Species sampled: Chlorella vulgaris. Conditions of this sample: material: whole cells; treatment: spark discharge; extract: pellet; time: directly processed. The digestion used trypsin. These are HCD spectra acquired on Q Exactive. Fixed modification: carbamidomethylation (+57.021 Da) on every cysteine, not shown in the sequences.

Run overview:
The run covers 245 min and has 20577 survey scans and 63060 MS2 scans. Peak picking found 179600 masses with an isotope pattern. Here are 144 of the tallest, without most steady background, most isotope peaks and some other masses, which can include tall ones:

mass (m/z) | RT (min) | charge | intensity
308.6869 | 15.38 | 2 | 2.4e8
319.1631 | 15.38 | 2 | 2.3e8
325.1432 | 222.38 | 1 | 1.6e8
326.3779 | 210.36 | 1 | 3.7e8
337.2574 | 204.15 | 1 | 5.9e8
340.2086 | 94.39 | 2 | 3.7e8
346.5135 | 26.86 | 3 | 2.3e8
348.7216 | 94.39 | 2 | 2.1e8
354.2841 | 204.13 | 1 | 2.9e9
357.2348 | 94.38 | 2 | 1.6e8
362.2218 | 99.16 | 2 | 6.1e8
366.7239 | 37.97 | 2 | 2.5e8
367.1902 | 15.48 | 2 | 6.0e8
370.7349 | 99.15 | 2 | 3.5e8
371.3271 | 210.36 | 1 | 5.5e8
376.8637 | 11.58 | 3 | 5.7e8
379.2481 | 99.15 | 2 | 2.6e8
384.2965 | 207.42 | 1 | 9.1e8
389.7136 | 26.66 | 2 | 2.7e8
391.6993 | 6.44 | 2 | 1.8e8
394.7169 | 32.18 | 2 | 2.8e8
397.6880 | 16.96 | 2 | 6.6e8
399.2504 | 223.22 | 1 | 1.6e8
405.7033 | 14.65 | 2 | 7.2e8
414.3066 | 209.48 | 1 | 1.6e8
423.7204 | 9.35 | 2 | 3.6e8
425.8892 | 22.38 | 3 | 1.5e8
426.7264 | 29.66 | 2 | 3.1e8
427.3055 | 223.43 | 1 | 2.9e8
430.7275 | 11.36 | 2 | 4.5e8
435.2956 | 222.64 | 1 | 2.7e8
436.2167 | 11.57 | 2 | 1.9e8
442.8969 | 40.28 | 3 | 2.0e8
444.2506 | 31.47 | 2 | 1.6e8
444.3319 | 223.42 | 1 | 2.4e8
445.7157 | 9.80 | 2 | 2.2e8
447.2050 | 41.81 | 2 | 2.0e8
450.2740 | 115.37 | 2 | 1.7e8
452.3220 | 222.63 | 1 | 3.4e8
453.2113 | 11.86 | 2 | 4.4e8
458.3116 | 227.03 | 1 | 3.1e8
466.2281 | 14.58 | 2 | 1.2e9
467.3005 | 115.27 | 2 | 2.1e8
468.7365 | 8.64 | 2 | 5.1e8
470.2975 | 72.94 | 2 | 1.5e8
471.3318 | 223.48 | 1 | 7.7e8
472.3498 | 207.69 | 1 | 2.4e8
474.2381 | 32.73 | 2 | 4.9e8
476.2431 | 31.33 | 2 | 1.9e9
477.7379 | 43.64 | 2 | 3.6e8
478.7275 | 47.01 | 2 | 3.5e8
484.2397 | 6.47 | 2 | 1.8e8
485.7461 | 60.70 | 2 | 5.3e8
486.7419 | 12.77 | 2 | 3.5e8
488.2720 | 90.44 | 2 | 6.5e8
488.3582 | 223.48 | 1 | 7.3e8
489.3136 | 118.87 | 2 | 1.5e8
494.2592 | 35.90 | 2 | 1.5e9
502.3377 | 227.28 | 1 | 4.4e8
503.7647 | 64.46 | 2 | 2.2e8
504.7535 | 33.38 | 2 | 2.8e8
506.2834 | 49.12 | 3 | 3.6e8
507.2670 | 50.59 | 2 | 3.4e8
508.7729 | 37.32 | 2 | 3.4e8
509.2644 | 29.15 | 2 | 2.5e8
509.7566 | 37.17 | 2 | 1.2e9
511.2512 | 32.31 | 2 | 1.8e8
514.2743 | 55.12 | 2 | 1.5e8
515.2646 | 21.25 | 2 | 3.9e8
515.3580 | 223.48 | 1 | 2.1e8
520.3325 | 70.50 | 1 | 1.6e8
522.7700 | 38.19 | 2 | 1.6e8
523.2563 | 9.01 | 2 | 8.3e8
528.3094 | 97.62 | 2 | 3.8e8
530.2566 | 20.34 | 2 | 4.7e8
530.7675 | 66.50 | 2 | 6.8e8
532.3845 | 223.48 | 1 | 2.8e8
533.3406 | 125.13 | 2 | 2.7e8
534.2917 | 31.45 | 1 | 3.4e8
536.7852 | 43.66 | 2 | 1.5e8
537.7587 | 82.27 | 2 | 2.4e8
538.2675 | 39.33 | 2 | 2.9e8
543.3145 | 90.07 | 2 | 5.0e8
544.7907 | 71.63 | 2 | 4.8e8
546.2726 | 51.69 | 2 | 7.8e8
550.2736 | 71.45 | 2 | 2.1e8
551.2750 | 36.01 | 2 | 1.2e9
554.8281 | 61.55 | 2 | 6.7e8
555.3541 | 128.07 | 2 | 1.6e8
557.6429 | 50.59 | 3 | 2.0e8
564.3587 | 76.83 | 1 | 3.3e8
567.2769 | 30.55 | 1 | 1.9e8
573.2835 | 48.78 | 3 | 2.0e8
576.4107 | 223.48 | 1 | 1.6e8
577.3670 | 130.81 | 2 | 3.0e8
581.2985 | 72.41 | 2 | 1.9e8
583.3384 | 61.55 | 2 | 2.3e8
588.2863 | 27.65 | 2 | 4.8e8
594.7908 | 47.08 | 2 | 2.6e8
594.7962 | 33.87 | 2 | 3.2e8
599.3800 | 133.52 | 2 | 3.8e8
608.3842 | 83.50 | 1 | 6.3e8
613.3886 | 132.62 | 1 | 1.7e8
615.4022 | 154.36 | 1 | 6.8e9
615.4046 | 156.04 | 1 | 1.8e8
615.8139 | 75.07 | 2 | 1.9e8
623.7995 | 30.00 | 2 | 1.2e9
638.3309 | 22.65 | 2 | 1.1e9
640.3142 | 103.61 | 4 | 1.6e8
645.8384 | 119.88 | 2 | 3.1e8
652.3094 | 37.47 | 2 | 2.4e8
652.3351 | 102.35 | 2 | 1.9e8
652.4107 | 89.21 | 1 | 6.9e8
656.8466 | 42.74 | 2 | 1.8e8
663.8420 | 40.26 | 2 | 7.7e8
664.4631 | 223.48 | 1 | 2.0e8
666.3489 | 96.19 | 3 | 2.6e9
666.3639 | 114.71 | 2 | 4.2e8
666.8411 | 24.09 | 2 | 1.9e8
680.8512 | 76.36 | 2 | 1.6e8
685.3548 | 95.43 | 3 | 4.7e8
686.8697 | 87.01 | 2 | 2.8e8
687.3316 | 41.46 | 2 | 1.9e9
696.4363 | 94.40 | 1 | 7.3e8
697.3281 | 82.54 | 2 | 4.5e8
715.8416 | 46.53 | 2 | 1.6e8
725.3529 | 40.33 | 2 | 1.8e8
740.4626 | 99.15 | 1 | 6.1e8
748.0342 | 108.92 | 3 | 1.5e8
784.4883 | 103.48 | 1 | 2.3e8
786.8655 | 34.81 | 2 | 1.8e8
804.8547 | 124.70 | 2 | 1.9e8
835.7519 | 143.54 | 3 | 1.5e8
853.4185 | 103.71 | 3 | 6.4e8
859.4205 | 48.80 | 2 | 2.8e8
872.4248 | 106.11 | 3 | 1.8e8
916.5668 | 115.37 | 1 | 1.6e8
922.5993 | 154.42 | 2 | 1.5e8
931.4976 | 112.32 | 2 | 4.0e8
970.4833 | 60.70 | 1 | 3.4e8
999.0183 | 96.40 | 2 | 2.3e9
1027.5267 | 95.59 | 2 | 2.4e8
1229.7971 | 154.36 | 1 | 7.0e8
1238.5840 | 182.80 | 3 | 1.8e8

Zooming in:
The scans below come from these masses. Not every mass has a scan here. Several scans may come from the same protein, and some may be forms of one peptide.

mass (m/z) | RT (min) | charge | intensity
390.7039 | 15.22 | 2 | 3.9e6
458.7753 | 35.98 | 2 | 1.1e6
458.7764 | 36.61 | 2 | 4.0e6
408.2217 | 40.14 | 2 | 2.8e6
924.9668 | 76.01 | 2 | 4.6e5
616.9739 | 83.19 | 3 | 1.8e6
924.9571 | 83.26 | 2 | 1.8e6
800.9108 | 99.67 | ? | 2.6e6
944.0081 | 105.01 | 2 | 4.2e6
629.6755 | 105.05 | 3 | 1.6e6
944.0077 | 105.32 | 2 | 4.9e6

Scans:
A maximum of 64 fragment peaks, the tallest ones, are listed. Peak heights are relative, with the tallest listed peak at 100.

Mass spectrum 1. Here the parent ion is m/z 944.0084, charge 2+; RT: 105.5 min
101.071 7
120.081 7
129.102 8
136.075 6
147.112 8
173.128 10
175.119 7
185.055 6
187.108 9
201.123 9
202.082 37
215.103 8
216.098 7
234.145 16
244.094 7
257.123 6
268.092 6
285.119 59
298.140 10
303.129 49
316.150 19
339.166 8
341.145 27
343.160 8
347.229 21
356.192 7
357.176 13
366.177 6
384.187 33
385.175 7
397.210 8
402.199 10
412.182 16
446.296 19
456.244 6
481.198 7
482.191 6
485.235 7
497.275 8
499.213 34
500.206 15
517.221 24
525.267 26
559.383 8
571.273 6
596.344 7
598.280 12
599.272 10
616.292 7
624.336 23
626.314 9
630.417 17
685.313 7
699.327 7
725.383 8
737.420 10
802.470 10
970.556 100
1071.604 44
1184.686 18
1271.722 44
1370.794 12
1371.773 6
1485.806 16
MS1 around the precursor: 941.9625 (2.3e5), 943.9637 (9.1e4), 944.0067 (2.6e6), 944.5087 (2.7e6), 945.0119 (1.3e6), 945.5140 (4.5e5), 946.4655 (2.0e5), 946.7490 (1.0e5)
Hits: {"SNTVDVSLTPAGDALVLSK": "near certain, 99%"}
Peak annotations: y1-H2O (129.10), y1 (147.11), TV-CO internal (173.13), b2-NH3 (185.06), VS internal (187.11), TV internal (201.12), b2 (202.08), VD internal (215.10), NT internal (216.10), y2 (234.15), AGD internal (244.09), b3-H2O (285.12), TVD-H2O internal (298.14), b3 (303.13), TVD internal (316.15), PAGD internal (341.15), y3 (347.23), GDAL internal (357.18), b4-H2O (384.19), b4-NH3 (385.18), b4 (402.20), PAGDA internal (412.18), y4 (446.30), b5-H2O (499.21), b5 (517.22), PAGDAL internal (525.27), y5 (559.38), b6-H2O (598.28), b6-NH3 (599.27), b6 (616.29), y6 (630.42), b7-H2O (685.31), y8 (802.47), y10 (970.56), y11 (1071.60), y12 (1184.69), y13 (1271.72), y14 (1370.79), y15 (1485.81)

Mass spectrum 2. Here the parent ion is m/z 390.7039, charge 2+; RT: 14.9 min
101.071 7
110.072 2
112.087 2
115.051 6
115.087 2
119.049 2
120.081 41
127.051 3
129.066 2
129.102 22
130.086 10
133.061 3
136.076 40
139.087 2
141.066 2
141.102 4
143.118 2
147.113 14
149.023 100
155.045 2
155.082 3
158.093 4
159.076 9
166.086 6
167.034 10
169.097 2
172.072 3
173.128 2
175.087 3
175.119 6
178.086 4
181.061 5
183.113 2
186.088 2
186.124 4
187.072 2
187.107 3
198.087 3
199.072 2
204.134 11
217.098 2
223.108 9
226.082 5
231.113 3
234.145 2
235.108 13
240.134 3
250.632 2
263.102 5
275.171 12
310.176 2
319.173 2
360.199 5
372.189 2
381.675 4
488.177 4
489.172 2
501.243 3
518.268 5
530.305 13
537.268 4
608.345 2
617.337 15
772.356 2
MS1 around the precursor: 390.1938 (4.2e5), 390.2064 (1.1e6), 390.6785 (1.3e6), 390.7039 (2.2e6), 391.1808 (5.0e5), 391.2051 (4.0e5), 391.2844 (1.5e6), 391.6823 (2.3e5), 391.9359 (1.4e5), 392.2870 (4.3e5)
Hits: {"YSGLANR": "very likely, 95%"}
Peak annotations: imm. R-NH3 (112.09), imm. Y (136.08), y1-NH3 (158.09), y1 (175.12), a2 (223.11), y3 (360.20), y5 (530.31), y6 (617.34)

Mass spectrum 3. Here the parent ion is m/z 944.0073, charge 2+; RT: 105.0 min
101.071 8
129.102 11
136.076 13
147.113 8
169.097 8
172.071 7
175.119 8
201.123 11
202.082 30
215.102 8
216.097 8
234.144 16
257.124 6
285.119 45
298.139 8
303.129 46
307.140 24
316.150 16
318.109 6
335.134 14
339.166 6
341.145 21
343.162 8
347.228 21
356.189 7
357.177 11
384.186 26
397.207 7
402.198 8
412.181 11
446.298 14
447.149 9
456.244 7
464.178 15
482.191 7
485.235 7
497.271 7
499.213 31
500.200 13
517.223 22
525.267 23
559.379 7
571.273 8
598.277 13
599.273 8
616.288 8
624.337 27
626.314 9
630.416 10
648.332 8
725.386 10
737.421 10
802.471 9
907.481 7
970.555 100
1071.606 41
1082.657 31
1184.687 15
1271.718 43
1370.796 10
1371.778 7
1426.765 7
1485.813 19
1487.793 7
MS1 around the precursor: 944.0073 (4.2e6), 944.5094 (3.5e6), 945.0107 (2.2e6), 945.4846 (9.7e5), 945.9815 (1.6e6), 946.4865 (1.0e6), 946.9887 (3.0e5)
The same precursor as scan 1. The peaks in common include that scan's y6, y8, y10, y11, y12, y13, y14 and y15.
Hits: {"SNTVDVSLTPAGDALVLSK": "near certain, 99%"}
Peak annotations: y1-H2O (129.10), y1 (147.11), PA internal (169.10), TV internal (201.12), b2 (202.08), VD internal (215.10), NT internal (216.10), y2 (234.14), b3-H2O (285.12), TVD-H2O internal (298.14), b3 (303.13), TVD internal (316.15), PAGD internal (341.15), y3 (347.23), GDAL internal (357.18), b4-H2O (384.19), b4 (402.20), PAGDA internal (412.18), y4 (446.30), b5-H2O (499.21), b5-NH3 (500.20), b5 (517.22), PAGDAL internal (525.27), y5 (559.38), b6-H2O (598.28), b6-NH3 (599.27), b6 (616.29), y6 (630.42), y8 (802.47), y10 (970.56), y11 (1071.61), y12 (1184.69), y13 (1271.72), y14 (1370.80), y15 (1485.81)

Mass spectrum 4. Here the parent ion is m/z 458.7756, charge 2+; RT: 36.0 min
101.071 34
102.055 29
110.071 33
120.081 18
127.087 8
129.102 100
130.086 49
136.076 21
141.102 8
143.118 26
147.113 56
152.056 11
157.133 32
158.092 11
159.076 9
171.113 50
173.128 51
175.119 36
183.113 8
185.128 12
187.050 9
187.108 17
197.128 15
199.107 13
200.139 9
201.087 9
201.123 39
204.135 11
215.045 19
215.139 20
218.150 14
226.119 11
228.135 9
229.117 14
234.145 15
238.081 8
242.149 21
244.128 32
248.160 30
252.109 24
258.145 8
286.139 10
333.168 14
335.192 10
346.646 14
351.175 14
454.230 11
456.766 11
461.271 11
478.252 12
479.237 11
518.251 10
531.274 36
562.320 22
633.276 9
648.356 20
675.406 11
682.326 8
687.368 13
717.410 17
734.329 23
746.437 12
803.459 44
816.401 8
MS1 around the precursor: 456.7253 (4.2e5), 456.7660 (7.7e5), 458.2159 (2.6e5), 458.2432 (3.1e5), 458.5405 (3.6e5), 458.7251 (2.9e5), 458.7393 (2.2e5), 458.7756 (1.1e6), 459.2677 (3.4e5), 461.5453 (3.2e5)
Hits: {"IGALTGSVAK": "near certain, 99%"}
Peak annotations: y1-H2O (129.10), y1-NH3 (130.09), a2 (143.12), y1 (147.11), b2 (171.11), y2-H2O (200.14), y2-NH3 (201.12), y2 (218.15), GSV-H2O internal (226.12), b3 (242.15), GSV internal (244.13), SVA internal (258.15), y5 (461.27), y6 (562.32), y7 (675.41), y8 (746.44), y9 (803.46)

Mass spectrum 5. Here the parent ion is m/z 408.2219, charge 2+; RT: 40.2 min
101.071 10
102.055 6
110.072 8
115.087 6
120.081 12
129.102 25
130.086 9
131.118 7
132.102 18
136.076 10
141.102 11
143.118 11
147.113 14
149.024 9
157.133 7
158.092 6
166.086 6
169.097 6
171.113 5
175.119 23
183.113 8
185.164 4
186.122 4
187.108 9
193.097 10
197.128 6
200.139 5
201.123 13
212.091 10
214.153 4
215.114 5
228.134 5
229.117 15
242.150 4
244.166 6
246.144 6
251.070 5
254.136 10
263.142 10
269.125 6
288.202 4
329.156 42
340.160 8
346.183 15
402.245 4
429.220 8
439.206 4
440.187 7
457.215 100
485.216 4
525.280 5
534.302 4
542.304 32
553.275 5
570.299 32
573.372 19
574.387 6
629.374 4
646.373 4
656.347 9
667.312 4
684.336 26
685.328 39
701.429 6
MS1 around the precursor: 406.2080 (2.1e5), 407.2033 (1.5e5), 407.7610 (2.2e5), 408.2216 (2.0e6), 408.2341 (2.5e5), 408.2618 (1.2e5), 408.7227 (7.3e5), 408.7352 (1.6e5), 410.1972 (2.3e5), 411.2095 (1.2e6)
Hits: {"RGDQLNI": "very likely, 90%"}
Peak annotations: imm. Q (101.07), y1 (132.10), y2-H2O (228.13), y2-NH3 (229.12), y2 (246.14), b3 (329.16), a4 (429.22), b4-H2O (439.21), b4-NH3 (440.19), b4 (457.22), a5 (542.30), b5-NH3 (553.28), b5 (570.30), a6 (656.35), b6-NH3 (667.31), b6 (684.34)

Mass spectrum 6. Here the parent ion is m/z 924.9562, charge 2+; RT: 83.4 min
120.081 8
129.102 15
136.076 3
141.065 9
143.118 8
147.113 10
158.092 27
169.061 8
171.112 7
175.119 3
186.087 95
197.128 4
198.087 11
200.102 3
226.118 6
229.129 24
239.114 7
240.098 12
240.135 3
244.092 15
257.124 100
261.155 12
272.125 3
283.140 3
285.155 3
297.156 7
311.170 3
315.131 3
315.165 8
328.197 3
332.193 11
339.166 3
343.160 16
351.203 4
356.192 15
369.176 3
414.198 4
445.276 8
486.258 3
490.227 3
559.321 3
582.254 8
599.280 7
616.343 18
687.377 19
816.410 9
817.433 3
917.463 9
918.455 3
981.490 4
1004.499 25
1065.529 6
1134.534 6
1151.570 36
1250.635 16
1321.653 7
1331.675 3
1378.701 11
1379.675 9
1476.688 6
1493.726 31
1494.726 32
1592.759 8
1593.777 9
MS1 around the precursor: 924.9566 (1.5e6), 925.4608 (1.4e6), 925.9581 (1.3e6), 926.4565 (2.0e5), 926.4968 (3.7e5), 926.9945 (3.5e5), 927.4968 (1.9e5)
Hits: {"NAAVN[Deamidated]GAVFSTEAGNLANK": "very likely, 95%"}
Peak annotations: imm. F (120.08), y1-H2O (129.10), AV-CO internal (143.12), y1 (147.11), a2 (158.09), b2-NH3 (169.06), AV internal (171.11), b2 (186.09), a3 (229.13), b3-H2O (239.11), b3-NH3 (240.10), N[Deamidated]GA internal (244.09), b3 (257.12), y2 (261.16), VN[Deamidated]G internal (272.13), GNL internal (285.16), y3-NH3 (315.17), a4 (328.20), y3 (332.19), b4-NH3 (339.17), AVN[Deamidated]G internal (343.16), b4 (356.19), y4 (445.28), y5 (559.32), b7-NH3 (582.25), b7 (599.28), y6 (616.34), y7 (687.38), y9 (917.46), y10 (1004.50), y11-NH3 (1134.53), y11 (1151.57), y12 (1250.64), y14 (1378.70), y15-NH3 (1476.69), y15 (1493.73), y15 isotope (1494.73)

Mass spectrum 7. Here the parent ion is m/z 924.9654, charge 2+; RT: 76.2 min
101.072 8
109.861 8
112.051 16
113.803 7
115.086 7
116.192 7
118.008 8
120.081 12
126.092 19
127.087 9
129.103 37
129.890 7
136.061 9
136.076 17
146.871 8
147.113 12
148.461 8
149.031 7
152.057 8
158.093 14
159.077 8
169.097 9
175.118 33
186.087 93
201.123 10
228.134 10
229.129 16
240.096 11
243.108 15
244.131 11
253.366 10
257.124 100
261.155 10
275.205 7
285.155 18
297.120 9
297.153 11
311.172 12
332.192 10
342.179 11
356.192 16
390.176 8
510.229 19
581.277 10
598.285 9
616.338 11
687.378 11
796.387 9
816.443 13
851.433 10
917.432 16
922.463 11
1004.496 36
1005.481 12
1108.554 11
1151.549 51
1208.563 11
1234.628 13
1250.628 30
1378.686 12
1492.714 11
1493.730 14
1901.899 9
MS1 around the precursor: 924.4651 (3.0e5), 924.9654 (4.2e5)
Hits: {"NAAVNGAVFSTEAGNLANK selected as M+1": "near certain, 98%"}
Peak annotations: imm. F (120.08), y1-H2O (129.10), y1 (147.11), a2 (158.09), b2 (186.09), NL internal (228.13), a3 (229.13), b3-NH3 (240.10), NGA internal (243.11), y2-NH3 (244.13), b3 (257.12), y2 (261.16), AVN internal (285.16), y3 (332.19), AVNG internal (342.18), b4 (356.19), b6-NH3 (510.23), b7 (598.29), y6 (616.34), y7 (687.38), y10 (1004.50), y11 (1151.55), y12 (1250.63), y14 (1378.69), y15 (1492.71)

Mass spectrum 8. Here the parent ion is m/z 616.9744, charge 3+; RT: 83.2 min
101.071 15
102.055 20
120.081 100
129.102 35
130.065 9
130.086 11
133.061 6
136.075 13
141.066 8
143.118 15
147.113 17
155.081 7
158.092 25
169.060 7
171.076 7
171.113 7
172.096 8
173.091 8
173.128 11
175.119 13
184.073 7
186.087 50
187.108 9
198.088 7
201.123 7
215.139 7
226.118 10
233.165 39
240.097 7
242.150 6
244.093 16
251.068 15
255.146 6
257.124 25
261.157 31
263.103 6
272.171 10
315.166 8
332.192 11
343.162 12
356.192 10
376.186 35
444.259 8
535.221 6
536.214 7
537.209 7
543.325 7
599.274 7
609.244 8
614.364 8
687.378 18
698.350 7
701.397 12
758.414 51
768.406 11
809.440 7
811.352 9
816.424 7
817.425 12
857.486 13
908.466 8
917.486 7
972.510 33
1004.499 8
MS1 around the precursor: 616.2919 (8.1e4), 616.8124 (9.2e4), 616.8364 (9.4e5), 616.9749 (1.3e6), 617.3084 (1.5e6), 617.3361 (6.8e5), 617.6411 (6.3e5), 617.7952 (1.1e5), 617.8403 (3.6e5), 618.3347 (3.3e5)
Same neutral mass as scan 6, in a different charge state and at about the same time. Recurring here: that scan's b3, b4, b7, y1, y2, y3, y7 and y10.
Hits: {"NAAVN[Deamidated]GAVFSTEAGNLANK": "very likely, 95%"}
Peak annotations: imm. E (102.06), imm. F (120.08), y1-H2O (129.10), y1-NH3 (130.09), y1 (147.11), a2 (158.09), b2-NH3 (169.06), b2 (186.09), b3-NH3 (240.10), AAV internal (242.15), N[Deamidated]GA internal (244.09), b3 (257.12), y2 (261.16), y3-NH3 (315.17), y3 (332.19), AVN[Deamidated]G internal (343.16), b4 (356.19), b7 (599.27), y7 (687.38), b8 (698.35), y8 (816.42), y10 (1004.50)

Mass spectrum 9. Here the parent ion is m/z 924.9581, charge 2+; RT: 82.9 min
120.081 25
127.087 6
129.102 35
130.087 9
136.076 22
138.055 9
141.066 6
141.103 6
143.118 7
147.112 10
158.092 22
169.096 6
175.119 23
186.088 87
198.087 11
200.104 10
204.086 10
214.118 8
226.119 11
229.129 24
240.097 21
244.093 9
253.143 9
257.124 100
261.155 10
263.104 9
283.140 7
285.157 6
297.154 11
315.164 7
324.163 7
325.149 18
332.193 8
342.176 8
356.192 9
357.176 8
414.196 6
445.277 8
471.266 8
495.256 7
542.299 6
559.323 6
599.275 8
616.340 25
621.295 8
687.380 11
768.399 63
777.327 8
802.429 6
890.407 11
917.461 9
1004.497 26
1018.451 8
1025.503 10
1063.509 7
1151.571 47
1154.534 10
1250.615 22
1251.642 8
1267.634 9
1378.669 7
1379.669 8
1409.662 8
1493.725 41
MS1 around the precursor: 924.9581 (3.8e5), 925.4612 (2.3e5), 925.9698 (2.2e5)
Same neutral mass as scan 8, in a different charge state and at about the same time. The peaks in common include that scan's b3, b4, b7, y1, y2, y3, y7 and y10.
Hits: {"NAAVN[Deamidated]GAVFSTEAGNLANK": "very likely, 90%"}
Peak annotations: imm. F (120.08), y1-H2O (129.10), y1-NH3 (130.09), y1 (147.11), a2 (158.09), b2 (186.09), a3 (229.13), b3-NH3 (240.10), N[Deamidated]GA internal (244.09), b3 (257.12), y2 (261.16), GNL internal (285.16), y3-NH3 (315.16), y3 (332.19), b4 (356.19), AAVN[Deamidated] internal (357.18), y4 (445.28), y5-NH3 (542.30), y5 (559.32), b7 (599.28), y6 (616.34), y7 (687.38), y9 (917.46), y10 (1004.50), y11 (1151.57), y15 (1493.73)

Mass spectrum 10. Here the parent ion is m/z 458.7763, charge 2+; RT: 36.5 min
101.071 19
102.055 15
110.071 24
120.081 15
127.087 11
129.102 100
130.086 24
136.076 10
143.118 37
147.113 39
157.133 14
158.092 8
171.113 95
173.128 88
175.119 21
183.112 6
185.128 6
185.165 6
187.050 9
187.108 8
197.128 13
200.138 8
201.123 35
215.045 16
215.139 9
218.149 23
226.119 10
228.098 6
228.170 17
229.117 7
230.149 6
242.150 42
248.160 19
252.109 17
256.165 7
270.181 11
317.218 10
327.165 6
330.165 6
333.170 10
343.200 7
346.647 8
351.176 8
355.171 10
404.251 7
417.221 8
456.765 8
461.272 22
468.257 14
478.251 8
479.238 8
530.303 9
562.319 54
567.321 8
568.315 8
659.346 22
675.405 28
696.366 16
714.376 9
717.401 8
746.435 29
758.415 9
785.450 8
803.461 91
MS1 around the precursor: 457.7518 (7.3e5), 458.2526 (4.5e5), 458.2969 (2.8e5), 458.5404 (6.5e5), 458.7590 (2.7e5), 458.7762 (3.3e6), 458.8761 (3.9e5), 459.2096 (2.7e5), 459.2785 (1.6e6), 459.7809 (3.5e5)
Same precursor as scan 4. The peaks in common include that scan's b3, y1, y2, y5, y6, y7, y8 and y9.
Hits: {"IGALTGSVAK": "near certain, 99%"}
Peak annotations: y1-H2O (129.10), y1-NH3 (130.09), a2 (143.12), y1 (147.11), AL-CO internal (157.13), b2 (171.11), AL internal (185.13), SV internal (187.11), LT-H2O internal (197.13), y2-H2O (200.14), y2-NH3 (201.12), LT internal (215.14), y2 (218.15), b3 (242.15), y3 (317.22), y4 (404.25), y5 (461.27), y6 (562.32), y7 (675.41), y8 (746.44), y9-H2O (785.45), y9 (803.46)

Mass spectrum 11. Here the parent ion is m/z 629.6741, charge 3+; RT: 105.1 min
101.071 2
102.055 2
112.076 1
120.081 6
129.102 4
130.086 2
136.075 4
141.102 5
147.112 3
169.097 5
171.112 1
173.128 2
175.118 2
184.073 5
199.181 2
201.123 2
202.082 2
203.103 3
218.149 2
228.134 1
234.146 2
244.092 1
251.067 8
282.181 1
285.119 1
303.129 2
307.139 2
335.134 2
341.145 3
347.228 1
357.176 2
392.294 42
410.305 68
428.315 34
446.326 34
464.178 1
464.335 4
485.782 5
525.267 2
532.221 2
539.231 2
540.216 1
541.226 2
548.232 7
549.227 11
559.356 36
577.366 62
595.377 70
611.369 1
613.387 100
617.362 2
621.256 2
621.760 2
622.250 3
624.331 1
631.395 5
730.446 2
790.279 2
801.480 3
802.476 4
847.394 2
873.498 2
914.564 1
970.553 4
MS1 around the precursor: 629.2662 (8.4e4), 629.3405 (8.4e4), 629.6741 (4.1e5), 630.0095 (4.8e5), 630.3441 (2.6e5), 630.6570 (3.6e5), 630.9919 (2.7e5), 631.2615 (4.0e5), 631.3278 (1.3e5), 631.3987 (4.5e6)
Same neutral mass as scan 3, at another charge and at about the same time. The peaks in common include scan 3's b2, b3, y1, y2, y3, y8 and y10.
Hits: {"SNTVDVSLTPAGDALVLSK": "very likely, 90%"}
Peak annotations: y1-H2O (129.10), y1-NH3 (130.09), y1 (147.11), b2-H2O (184.07), b2 (202.08), y2 (234.15), AGD internal (244.09), b3-H2O (285.12), b3 (303.13), PAGD internal (341.15), y3 (347.23), GDAL internal (357.18), y10²⁺ (485.78), PAGDAL internal (525.27), y6-NH3 (613.39), y8 (802.48), y9 (873.50), y10 (970.55)

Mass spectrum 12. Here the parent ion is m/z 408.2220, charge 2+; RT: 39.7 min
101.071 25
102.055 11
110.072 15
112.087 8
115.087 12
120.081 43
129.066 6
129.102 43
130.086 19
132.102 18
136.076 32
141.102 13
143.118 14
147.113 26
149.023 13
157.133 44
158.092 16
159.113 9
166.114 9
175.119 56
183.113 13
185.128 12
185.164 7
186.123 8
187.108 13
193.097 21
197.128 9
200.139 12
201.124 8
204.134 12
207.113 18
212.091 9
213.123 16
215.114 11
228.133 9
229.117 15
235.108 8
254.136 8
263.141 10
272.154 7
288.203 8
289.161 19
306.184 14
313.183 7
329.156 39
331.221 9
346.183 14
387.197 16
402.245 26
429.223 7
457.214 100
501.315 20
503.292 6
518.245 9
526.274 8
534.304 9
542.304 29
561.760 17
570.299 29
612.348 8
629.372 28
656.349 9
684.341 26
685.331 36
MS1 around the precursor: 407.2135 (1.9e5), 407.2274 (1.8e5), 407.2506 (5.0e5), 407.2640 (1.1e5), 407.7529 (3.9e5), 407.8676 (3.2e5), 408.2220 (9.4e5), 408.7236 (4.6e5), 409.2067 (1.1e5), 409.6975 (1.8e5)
The same precursor as scan 5. Shared peaks include scan 5's b3, b4, b5, b6 and y1.
Hits: {"RGDQLNI": "likely, 80%", "anything else": "long shot, 20%"}
Peak annotations: imm. Q (101.07), imm. R-NH3 (112.09), y1 (132.10), y2-H2O (228.13), y2-NH3 (229.12), b3 (329.16), a4 (429.22), b4 (457.21), a5 (542.30), b5 (570.30), a6 (656.35), b6 (684.34)

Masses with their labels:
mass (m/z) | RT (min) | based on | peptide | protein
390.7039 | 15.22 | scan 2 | YSGLANR | Ribosomal eL28/Mak16 domain-containing protein (A0A9D4TG96)
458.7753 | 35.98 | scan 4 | IGALTGSVAK | Ribosomal eL28/Mak16 domain-containing protein (A0A9D4TG96)
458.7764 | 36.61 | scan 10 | IGALTGSVAK | Ribosomal eL28/Mak16 domain-containing protein (A0A9D4TG96)
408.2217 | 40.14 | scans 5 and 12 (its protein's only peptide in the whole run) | RGDQLNI | petG (rests on one peptide)
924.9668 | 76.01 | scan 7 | NAAVNGAVFSTEAGNLANK selected as M+1 | Ribosomal eL28/Mak16 domain-containing protein (A0A9D4TG96)
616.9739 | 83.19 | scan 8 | NAAVN[Deamidated]GAVFSTEAGNLANK | Ribosomal eL28/Mak16 domain-containing protein (A0A9D4TG96)
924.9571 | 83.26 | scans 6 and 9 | NAAVN[Deamidated]GAVFSTEAGNLANK | Ribosomal eL28/Mak16 domain-containing protein (A0A9D4TG96)
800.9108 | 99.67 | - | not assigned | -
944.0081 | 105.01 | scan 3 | SNTVDVSLTPAGDALVLSK | Ribosomal eL28/Mak16 domain-containing protein (A0A9D4TG96)
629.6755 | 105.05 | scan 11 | SNTVDVSLTPAGDALVLSK | Ribosomal eL28/Mak16 domain-containing protein (A0A9D4TG96)
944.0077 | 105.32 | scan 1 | SNTVDVSLTPAGDALVLSK | Ribosomal eL28/Mak16 domain-containing protein (A0A9D4TG96)

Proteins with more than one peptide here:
- Scans 1, 2, 3, 4, 6, 7, 8, 9, 10 and 11: 4 peptides of Ribosomal eL28/Mak16 domain-containing protein (D9Q98_008217, A0A9D4TG96). These scans cover residues 64-82, 87-112 and 119-128 of its 176 residues.